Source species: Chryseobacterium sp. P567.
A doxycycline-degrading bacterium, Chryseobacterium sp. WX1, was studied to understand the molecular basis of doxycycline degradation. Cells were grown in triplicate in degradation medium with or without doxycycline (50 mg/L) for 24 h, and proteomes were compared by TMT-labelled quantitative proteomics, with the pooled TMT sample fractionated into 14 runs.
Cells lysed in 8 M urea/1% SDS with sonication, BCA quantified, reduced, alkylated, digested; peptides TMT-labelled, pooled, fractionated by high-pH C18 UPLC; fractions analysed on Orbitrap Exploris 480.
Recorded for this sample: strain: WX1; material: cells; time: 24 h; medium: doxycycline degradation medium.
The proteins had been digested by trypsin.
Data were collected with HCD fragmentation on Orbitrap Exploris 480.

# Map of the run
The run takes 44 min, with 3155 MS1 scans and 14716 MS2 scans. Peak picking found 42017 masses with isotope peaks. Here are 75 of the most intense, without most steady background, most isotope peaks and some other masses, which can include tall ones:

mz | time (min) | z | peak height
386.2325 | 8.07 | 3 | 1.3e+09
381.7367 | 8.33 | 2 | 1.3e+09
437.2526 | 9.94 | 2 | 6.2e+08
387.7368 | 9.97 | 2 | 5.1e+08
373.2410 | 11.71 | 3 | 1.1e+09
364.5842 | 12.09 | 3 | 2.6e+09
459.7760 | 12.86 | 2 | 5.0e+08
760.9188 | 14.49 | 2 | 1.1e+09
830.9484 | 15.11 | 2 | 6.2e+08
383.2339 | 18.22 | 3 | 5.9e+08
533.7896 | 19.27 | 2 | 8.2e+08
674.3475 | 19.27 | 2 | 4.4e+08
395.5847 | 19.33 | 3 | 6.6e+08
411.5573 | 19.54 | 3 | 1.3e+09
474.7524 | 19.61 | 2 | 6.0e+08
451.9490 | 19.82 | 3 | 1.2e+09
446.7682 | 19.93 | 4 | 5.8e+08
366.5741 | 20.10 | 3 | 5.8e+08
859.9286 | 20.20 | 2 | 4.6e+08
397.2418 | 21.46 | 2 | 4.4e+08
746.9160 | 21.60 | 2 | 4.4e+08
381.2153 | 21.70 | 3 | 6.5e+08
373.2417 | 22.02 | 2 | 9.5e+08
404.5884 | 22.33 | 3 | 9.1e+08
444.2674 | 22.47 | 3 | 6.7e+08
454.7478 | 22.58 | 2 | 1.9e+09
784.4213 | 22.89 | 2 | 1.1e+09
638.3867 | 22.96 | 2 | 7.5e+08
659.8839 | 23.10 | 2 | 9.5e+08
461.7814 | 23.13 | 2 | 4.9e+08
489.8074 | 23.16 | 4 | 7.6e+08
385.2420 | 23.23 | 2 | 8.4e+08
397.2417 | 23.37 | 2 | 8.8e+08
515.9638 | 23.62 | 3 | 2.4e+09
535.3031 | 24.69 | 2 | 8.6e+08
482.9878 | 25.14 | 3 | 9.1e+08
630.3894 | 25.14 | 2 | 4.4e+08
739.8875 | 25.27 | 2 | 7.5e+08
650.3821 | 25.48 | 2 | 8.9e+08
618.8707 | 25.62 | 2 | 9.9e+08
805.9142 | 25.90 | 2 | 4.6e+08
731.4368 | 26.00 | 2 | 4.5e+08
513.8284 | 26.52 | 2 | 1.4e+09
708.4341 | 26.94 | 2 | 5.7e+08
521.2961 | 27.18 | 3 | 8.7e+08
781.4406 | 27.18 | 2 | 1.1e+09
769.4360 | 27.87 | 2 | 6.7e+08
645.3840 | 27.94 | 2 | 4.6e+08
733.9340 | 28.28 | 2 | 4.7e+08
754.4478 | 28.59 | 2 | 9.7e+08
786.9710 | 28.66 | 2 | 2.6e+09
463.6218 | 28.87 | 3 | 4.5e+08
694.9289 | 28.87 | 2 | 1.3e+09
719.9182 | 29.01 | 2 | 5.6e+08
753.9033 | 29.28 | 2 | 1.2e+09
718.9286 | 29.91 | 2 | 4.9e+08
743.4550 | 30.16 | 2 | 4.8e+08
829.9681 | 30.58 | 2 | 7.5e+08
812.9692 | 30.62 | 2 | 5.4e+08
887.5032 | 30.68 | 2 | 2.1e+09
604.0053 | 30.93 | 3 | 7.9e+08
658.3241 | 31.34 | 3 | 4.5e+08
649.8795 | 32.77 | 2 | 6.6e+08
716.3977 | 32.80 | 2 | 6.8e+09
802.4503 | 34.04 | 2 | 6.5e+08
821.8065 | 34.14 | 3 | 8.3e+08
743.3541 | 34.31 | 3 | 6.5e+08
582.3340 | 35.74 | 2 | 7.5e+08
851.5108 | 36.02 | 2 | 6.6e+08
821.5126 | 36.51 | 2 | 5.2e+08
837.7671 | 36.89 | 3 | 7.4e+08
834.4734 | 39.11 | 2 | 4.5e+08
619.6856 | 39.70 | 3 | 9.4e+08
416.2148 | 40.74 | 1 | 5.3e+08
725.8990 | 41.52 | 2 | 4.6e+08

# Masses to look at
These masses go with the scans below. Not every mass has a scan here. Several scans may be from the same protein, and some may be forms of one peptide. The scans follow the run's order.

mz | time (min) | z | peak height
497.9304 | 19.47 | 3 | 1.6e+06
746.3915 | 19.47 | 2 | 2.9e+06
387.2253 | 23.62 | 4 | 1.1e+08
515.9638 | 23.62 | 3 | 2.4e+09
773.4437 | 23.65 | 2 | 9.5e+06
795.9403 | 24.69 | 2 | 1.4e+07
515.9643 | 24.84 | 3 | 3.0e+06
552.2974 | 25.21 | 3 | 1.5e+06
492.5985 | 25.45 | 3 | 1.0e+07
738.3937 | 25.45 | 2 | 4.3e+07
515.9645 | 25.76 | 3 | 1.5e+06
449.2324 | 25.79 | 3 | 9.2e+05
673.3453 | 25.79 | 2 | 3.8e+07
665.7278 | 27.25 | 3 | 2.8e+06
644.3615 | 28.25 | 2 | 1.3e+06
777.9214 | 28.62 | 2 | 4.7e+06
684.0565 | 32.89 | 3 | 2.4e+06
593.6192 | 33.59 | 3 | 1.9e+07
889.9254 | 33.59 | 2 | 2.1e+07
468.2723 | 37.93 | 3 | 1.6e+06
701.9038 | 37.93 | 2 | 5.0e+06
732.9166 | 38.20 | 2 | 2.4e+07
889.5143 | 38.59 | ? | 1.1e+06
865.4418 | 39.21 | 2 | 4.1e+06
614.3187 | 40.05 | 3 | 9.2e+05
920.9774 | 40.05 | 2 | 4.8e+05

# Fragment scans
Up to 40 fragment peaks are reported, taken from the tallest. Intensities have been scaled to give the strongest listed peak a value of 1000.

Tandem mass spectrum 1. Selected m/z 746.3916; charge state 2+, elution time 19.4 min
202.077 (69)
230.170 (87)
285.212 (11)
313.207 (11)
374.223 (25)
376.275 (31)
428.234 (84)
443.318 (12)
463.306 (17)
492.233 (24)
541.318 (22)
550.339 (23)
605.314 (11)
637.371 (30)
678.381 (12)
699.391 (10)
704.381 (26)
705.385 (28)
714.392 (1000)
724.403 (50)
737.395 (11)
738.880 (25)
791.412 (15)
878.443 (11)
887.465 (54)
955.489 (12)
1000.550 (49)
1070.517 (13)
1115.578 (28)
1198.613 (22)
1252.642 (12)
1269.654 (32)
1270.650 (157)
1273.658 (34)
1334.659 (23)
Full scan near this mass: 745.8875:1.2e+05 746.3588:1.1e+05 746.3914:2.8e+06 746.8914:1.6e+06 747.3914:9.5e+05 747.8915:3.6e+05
Annotated peaks: y1 +K(tmt) at 376.275, y2 +S at 463.306, y3 +S at 550.339, y4 +S at 637.371, y5 +S at 724.403, y6 +Y at 887.465, y7 +I at 1000.550, y8 +D at 1115.578, b2 +(tmt)-M(ox)D at 492.233, b3 +I at 605.314, b2-CH4SO at 428.234, b3-CH4SO at 541.318, b4-CH4SO at 704.381, b5-CH4SO at 791.412, b6-CH4SO at 878.443, parent-CH4SO++ at 714.392, whole tag at 230.170
ID: (tmt)-M(ox)DIYSSSSK(tmt)
Conf.: 99%

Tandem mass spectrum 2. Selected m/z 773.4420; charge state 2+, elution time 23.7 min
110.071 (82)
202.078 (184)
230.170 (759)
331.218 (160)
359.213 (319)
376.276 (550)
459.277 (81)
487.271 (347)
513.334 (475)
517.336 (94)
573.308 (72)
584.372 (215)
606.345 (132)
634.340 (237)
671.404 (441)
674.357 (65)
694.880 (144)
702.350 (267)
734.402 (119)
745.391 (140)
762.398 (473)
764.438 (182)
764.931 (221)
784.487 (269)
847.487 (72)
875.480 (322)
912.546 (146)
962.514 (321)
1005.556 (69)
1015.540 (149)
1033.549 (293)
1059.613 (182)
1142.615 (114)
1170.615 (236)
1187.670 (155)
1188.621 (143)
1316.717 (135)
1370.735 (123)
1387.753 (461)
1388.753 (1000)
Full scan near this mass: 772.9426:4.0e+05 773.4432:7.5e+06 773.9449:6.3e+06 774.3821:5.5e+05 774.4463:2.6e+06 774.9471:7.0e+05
Annotated peaks: y1 +K(tmt) at 376.276, y2 +H at 513.334, y3 +A at 584.372, y4 +S at 671.404, y5 +L at 784.487, y6 +Q at 912.546, y7 +F at 1059.613, y8 +Q at 1187.670, b1 +(tmt)-E at 359.213, b2 +Q at 487.271, b3 +F at 634.340, b4 +Q at 762.398, b5 +L at 875.480, b6 +S at 962.514, b7 +A at 1033.549, b8 +H at 1170.615, b7-H2O at 1015.540, a1 at 331.218, a2 at 459.277, a3 at 606.345, a4 at 734.402, a5 at 847.487, a7 at 1005.556, a8 at 1142.615, parent-H2O++ at 764.438, parent-NH3++ at 764.931, immonium H at 110.071, whole tag at 230.170
ID: (tmt)-EQFQLSAHK(tmt)
Conf.: 99%

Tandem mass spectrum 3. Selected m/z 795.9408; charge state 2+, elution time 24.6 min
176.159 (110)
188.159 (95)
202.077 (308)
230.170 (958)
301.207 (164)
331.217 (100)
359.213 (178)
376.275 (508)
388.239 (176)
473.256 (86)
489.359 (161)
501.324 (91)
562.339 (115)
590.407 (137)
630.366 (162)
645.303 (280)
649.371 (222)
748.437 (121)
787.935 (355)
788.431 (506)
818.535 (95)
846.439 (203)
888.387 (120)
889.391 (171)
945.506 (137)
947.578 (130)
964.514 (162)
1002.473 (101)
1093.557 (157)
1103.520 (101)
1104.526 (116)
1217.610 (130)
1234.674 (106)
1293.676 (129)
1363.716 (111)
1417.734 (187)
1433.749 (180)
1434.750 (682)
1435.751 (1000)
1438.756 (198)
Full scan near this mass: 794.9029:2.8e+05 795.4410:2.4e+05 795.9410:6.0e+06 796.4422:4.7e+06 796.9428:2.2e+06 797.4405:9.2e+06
Annotated peaks: y1 +K(tmt) at 376.275, y2 +L at 489.359, y3 +T at 590.407, b1 +(tmt)-E at 359.213, b2 +N at 473.256, b4 +GD at 645.303, b6 +EN at 888.387, a1 at 331.217, whole tag at 230.170
ID: (tmt)-ENGDENLTLK(tmt)
Conf.: 99%

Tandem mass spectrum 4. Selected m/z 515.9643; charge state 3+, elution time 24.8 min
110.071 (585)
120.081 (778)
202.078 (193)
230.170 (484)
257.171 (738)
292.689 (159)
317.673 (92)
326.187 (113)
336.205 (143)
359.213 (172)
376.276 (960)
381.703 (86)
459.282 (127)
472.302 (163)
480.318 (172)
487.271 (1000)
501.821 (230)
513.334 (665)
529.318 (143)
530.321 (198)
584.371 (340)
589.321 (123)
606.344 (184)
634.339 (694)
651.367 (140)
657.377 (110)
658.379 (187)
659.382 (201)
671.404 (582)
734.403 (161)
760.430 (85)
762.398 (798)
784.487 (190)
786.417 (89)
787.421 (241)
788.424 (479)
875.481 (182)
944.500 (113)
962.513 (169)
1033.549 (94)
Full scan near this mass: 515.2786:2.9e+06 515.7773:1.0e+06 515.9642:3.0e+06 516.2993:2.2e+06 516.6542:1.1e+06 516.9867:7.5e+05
Same neutral mass as scan 2, in a different charge state. The peaks in common include that scan's b5, b6, b7, y1, y2, y3, y4 and y5.
Annotated peaks: y1 +K(tmt) at 376.276, y2 +H at 513.334, y2++ at 257.171, y3 +A at 584.371, y3++ at 292.689, y4 +S at 671.404, y4++ at 336.205, y5 +L at 784.487, b1 +(tmt)-E at 359.213, b2 +Q at 487.271, b3 +F at 634.339, b4 +Q at 762.398, b5 +L at 875.481, b6 +S at 962.513, b7 +A at 1033.549, b6-H2O at 944.500, a3 at 606.344, a4 at 734.403, immonium H at 110.071, immonium F at 120.081, whole tag at 230.170
ID: (tmt)-EQFQLSAHK(tmt)
Conf.: 99%

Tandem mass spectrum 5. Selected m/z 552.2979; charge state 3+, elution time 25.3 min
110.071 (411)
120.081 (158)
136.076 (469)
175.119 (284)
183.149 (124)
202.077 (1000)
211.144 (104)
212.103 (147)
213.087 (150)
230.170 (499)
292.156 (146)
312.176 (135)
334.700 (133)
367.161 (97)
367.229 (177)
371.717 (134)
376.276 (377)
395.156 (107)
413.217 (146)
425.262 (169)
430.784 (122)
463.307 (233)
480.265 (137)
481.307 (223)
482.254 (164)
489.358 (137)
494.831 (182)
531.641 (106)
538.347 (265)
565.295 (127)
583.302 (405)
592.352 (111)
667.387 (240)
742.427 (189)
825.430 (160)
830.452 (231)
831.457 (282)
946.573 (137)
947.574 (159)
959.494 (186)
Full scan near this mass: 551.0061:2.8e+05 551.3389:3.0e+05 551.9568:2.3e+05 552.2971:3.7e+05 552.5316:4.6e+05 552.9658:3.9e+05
Annotated peaks: y1 +R at 175.119, y2 +H at 312.176, y3 +I at 425.262, y4 +I at 538.347, y5 +E at 667.387, y6 +Y at 830.452, y7 +E at 959.494, b1 +(tmt)-H at 367.229, b2 +N(deam) at 482.254, b3 +T at 583.302, b3++ at 292.156, b5 +IE at 825.430, b5++ at 413.217, b3-H2O at 565.295, immonium H at 110.071, immonium Y at 136.076, whole tag at 230.170
ID: (tmt)-HN(deam)TIEYEIIHR
Conf.: 99%

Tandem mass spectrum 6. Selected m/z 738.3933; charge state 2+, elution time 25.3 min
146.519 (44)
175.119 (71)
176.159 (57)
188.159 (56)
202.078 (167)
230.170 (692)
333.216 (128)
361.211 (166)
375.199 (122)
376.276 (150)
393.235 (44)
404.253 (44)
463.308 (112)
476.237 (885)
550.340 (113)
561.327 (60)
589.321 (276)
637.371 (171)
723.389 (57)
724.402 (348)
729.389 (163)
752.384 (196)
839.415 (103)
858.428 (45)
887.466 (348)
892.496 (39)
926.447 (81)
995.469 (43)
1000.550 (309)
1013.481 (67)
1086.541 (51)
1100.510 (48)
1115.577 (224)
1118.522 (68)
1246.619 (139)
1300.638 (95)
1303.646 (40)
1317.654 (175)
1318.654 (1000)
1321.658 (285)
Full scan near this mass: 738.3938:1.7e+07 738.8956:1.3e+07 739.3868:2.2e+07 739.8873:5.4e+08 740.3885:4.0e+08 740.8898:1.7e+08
Against scan 1, the neutral mass is about 16.00 Da lighter. The peaks in common include that scan's y1, y2, y3, y4, y5, y6, y7 and y8. Moved by the same mass: scan 1's b2 to 476.237, b3 to 589.321.
Annotated peaks: y1 +K(tmt) at 376.276, y2 +S at 463.308, y3 +S at 550.340, y4 +S at 637.371, y5 +S at 724.402, y6 +Y at 887.466, y7 +I at 1000.550, y8 +D at 1115.577, b1 +(tmt)-M at 361.211, b2 +D at 476.237, b3 +I at 589.321, b4 +Y at 752.384, b5 +S at 839.415, b6 +S at 926.447, b7 +S at 1013.481, b8 +S at 1100.510, b7-H2O at 995.469, a1 at 333.216, a3 at 561.327, parent-H2O++ at 729.389, whole tag at 230.170
ID: (tmt)-MDIYSSSSK(tmt)
Conf.: 99%

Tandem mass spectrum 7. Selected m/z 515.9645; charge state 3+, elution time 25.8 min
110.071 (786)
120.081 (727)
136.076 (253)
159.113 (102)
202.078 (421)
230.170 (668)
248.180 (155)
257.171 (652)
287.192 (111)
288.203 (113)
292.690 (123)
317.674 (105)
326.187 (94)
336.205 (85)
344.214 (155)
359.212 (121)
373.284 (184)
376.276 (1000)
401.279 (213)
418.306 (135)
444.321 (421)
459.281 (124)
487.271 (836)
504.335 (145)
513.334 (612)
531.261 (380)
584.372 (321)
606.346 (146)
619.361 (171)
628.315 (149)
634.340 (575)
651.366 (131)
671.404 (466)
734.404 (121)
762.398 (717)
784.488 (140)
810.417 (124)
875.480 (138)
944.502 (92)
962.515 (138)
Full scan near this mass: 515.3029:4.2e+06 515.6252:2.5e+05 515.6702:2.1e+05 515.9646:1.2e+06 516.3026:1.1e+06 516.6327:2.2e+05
The same precursor as scan 4. The peaks in common include scan 4's y1, y2, y2++, y3, y3++, y4, y4++ and y5.
Annotated peaks: y1 +K(tmt) at 376.276, y2 +H at 513.334, y2++ at 257.171, y3 +A at 584.372, y3++ at 292.690, y4 +S at 671.404, y4++ at 336.205, y5 +L at 784.488, b1 +(tmt)-E at 359.212, b2 +Q at 487.271, b3 +F at 634.340, b4 +Q at 762.398, b5 +L at 875.480, b6 +S at 962.515, b6-H2O at 944.502, a2 at 459.281, a3 at 606.346, a4 at 734.404, immonium H at 110.071, immonium F at 120.081, whole tag at 230.170
ID: (tmt)-EQFQLSAHK(tmt)
Conf.: 99%

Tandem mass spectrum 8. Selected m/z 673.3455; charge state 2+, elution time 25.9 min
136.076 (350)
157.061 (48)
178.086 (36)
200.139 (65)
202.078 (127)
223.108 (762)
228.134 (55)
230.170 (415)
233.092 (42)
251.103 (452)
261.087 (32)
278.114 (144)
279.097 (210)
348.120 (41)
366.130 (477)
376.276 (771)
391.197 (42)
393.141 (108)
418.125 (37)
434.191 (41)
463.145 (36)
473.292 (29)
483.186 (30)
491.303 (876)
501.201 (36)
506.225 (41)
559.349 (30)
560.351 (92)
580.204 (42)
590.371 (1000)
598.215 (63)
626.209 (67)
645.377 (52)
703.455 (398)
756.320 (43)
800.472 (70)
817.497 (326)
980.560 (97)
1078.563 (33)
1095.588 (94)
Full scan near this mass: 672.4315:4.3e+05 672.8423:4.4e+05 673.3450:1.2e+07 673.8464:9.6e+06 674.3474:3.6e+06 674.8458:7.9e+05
Annotated peaks: y1 +K(tmt) at 376.276, y2 +D at 491.303, y3 +V at 590.371, y4 +L at 703.455, y5 +N at 817.497, y6 +Y at 980.560, y7 +D at 1095.588, b2 +SY at 251.103, b3 +D at 366.130, b6 +YNL at 756.320, y2-H2O at 473.292, y5-NH3 at 800.472, y7-NH3 at 1078.563, b2-H2O at 233.092, b3-H2O at 348.120, b5-NH3 at 626.209, a2 at 223.108, internal NL-CO at 200.139, internal NL at 228.134, internal YN at 278.114, internal YD at 279.097, internal YNL at 391.197, internal DYN at 393.141, internal DYNL at 506.225, immonium Y at 136.076, whole tag at 230.170
ID: SYDYNLVDK(tmt)
Conf.: 99%

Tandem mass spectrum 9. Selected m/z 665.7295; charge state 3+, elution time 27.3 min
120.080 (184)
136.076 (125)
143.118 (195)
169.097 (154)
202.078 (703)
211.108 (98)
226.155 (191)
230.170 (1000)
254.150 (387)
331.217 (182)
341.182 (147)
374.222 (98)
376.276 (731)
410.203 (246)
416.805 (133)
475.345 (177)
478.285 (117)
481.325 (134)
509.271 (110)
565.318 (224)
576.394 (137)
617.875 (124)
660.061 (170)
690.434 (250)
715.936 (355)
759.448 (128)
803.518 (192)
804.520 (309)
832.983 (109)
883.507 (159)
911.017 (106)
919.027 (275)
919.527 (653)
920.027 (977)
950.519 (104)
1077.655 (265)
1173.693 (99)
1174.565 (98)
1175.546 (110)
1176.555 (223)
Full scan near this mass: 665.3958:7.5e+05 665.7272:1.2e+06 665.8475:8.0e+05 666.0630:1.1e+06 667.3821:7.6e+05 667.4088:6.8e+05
Annotated peaks: y1 +K(tmt) at 376.276, y3++ +VK(tmt) at 416.805, y4++ +E at 481.325, y7++ +SGE at 617.875, y9++ +PV at 715.936, y10++ +S at 759.448, y11++ +F at 832.983, b1 +(tmt)-T at 331.217, b2 +F at 478.285, b3 +S at 565.318, internal PVSG at 341.182, immonium F at 120.080, whole tag at 230.170
ID: (tmt)-TFSPVSGEEVK(tmt)K(tmt)
Conf.: 98%

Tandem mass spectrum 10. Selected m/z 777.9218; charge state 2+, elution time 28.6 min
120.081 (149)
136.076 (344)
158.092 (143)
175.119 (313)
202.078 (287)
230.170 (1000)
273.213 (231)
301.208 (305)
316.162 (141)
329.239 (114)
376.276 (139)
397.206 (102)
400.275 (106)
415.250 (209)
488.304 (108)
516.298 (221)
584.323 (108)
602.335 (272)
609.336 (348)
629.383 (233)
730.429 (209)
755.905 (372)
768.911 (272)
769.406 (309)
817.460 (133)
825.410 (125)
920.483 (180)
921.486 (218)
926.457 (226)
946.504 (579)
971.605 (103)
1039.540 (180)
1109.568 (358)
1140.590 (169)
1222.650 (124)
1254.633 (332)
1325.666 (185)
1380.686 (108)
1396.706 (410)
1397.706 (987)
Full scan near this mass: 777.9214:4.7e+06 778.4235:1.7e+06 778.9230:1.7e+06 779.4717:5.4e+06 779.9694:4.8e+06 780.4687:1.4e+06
Annotated peaks: y1 +R at 175.119, y5 at 609.336, y7 +SE at 825.410, y8 +T at 926.457, y9 +L at 1039.540, y10 +T at 1140.590, y11 +N at 1254.633, b1 +(tmt)-A at 301.208, b2 +N at 415.250, b3 +T at 516.298, b4 +L at 629.383, b5 +T at 730.429, b6 +S at 817.460, b7 +E at 946.504, b8 +Y at 1109.568, b9 +L at 1222.650, y1-NH3 at 158.092, y3-NH3 at 316.162, a1 at 273.213, a3 at 488.304, parent-H2O++ at 768.911, parent-NH3++ at 769.406, immonium Y at 136.076, whole tag at 230.170
ID: (tmt)-ANTLTSEYLTGR
Conf.: 99%

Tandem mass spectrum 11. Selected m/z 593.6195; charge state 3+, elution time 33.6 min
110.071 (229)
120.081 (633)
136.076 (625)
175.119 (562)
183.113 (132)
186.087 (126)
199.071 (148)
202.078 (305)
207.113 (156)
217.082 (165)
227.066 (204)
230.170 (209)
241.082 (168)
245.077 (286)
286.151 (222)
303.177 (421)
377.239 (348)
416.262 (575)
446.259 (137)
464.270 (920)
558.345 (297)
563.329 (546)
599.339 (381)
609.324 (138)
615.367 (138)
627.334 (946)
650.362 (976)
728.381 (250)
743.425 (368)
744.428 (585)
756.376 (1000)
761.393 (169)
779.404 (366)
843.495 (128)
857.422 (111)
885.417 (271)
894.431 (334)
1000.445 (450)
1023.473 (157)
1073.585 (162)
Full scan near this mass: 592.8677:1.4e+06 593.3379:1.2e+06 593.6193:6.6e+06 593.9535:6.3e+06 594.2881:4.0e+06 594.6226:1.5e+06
Annotated peaks: y1 +R at 175.119, y2 +Q at 303.177, y3 +L at 416.262, y4 +F at 563.329, y5 +S at 650.362, y6 +E at 779.404, y7 +D at 894.431, y8 +E at 1023.473, b1 +(tmt)-F at 377.239, b2 +S at 464.270, b3 +Y at 627.334, b4 +E at 756.376, b5 +E at 885.417, b6 +D at 1000.445, y2-NH3 at 286.151, y6-H2O at 761.393, b2-H2O at 446.259, b3-H2O at 609.324, a3 at 599.339, a4 at 728.381, a5 at 857.422, internal ES-H2O at 199.071, internal ES at 217.082, internal ED-H2O at 227.066, internal ED at 245.077, immonium F at 120.081, immonium Y at 136.076, whole tag at 230.170
ID: (tmt)-FSYEEDESFLQR
Conf.: 99%

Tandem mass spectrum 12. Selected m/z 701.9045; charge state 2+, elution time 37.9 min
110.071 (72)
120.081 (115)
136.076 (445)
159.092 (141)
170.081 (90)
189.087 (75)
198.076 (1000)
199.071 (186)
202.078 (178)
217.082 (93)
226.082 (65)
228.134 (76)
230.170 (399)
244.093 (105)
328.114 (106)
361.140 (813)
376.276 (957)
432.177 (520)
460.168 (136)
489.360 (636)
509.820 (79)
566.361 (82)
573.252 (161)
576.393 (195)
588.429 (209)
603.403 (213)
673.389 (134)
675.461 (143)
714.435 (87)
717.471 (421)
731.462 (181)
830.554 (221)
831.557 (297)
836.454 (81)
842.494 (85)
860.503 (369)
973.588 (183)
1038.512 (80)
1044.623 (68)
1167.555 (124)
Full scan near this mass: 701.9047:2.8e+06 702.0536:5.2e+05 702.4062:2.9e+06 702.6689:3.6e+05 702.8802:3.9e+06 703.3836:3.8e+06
Annotated peaks: y1 +K(tmt) at 376.276, y2 +L at 489.360, y3 +V at 588.429, y4 +E at 717.471, y5 +I at 830.554, b2 +DT at 217.082, b4 +EN at 460.168, b5 +L at 573.252, b2-H2O at 199.071, b3-H2O at 328.114, a2 at 189.087, whole tag at 230.170
ID: DTENLIEVLK(tmt)
Conf.: 99%

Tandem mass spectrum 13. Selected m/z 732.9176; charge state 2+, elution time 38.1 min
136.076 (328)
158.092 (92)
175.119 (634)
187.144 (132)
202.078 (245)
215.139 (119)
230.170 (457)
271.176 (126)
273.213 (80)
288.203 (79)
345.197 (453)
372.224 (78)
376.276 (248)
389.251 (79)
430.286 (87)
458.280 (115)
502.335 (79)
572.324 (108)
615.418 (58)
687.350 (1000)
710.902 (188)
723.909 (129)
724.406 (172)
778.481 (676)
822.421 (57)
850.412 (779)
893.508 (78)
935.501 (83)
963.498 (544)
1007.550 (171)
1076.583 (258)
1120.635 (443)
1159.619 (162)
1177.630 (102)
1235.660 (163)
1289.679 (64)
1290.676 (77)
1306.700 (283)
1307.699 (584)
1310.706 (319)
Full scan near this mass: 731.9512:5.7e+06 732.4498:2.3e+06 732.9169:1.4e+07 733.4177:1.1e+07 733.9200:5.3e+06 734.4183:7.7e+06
Annotated peaks: nothing assigned
ID: not identified

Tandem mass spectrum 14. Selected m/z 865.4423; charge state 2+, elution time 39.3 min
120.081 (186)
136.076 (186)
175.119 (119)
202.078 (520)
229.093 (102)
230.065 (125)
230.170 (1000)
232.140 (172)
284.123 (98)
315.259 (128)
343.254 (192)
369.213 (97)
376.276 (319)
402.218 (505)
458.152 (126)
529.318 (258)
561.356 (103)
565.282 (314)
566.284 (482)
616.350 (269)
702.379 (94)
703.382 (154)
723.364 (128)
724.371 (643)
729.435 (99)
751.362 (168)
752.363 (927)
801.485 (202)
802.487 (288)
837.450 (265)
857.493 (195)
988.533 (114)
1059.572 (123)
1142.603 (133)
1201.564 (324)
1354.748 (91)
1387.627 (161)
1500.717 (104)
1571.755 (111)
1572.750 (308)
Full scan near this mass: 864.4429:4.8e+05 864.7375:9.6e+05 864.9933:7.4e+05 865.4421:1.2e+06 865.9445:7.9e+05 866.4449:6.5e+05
Annotated peaks: y1 +R at 175.119, y2 +G at 232.140, y10 at 1201.564, y12 +AD at 1387.627, b1 +(tmt)-L at 343.254, b3 +AD at 529.318, b4 +S at 616.350, b5 +I at 729.435, b6 +Q at 857.493, b7 +M at 988.533, b8 +A at 1059.572, a1 at 315.259, immonium F at 120.081, immonium Y at 136.076, whole tag at 230.170
ID: (tmt)-LADSIQMAFYEGR
Conf.: 99%

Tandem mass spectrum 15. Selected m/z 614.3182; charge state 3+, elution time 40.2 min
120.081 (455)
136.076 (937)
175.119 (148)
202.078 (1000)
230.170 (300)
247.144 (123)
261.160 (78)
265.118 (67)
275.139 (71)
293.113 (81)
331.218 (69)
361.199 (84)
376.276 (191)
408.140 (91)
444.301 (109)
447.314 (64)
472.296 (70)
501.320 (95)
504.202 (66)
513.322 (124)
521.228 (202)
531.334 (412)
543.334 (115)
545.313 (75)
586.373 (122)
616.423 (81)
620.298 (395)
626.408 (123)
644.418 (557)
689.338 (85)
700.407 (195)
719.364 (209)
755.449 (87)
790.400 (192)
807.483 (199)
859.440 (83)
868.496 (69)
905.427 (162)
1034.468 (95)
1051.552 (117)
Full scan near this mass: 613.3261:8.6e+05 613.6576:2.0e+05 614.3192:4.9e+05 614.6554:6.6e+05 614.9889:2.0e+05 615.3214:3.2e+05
Annotated peaks: y1 +R at 175.119, y2 +W at 361.199, y3 +C(cam) at 521.228, y4 +V at 620.298, y5 +V at 719.364, y6 +A at 790.400, y7 +D at 905.427, y8 +E at 1034.468, b1 +(tmt)-T at 331.218, b2 +L at 444.301, b3 +S at 531.334, b4 +I at 644.418, b5 +Y at 807.483, b7 +ED at 1051.552, y3-NH3 at 504.202, b3-H2O at 513.322, b4-H2O at 626.408, a4 at 616.423, internal YE-CO at 265.118, internal YE at 293.113, internal YED at 408.140, immonium Y at 136.076, whole tag at 230.170
ID: (tmt)-TLSIYEDAVVC(cam)WR
Conf.: 99%

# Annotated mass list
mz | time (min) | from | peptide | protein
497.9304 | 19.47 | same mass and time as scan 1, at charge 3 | (tmt)-M(ox)DIYSSSSK(tmt) | rpsJ
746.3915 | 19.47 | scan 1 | (tmt)-M(ox)DIYSSSSK(tmt) | rpsJ
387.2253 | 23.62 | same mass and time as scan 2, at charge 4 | (tmt)-EQFQLSAHK(tmt) | rpsJ
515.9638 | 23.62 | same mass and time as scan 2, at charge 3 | (tmt)-EQFQLSAHK(tmt) | rpsJ
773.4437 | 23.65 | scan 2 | (tmt)-EQFQLSAHK(tmt) | rpsJ
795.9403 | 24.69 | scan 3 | (tmt)-ENGDENLTLK(tmt) | Peptide chain release factor H (A0A411DP38)
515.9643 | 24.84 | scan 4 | (tmt)-EQFQLSAHK(tmt) | rpsJ
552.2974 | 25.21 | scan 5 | (tmt)-HN(deam)TIEYEIIHR | Peptide chain release factor H (A0A411DP38)
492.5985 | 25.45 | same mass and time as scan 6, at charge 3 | (tmt)-MDIYSSSSK(tmt) | rpsJ
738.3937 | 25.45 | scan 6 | (tmt)-MDIYSSSSK(tmt) | rpsJ
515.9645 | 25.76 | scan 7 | (tmt)-EQFQLSAHK(tmt) | rpsJ
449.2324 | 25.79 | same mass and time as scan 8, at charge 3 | SYDYNLVDK(tmt) | rpsJ
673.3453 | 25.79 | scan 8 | SYDYNLVDK(tmt) | rpsJ
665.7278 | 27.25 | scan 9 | (tmt)-TFSPVSGEEVK(tmt)K(tmt) | uvrA
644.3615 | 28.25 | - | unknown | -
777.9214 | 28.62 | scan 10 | (tmt)-ANTLTSEYLTGR | uvrA
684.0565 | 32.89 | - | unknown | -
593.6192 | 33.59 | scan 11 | (tmt)-FSYEEDESFLQR | uvrA
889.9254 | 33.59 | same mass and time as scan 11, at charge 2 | (tmt)-FSYEEDESFLQR | uvrA
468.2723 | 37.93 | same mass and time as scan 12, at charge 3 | DTENLIEVLK(tmt) | uvrA
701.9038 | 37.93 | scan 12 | DTENLIEVLK(tmt) | uvrA
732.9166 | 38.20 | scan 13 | unknown | -
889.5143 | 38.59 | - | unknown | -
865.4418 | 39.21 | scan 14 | (tmt)-LADSIQMAFYEGR | uvrA
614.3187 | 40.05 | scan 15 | (tmt)-TLSIYEDAVVC(cam)WR | uvrA
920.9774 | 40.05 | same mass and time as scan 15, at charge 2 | (tmt)-TLSIYEDAVVC(cam)WR | uvrA

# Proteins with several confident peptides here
- Scans 1, 2, 4, 6, 7 and 8: 3 peptides of Small ribosomal subunit protein uS10 (rpsJ, A0A0N0ZUR8, Chryseobacterium indologenes). These scans cover residues 11-19, 62-70 and 73-81 of its 101 residues.
- Scans 3 and 5: 2 peptides of Peptide chain release factor H (EU348_13450, A0A411DP38, Chryseobacterium indologenes). These scans cover residues 33-53 of its 232 residues.
- Scans 9, 10, 11, 12, 14 and 15: 6 peptides of UvrABC system protein A (uvrA, A0A411DTQ2, Chryseobacterium indologenes). These scans cover residues 127-138, 217-241, 307-319, 512-521 and 572-583 of its 930 residues.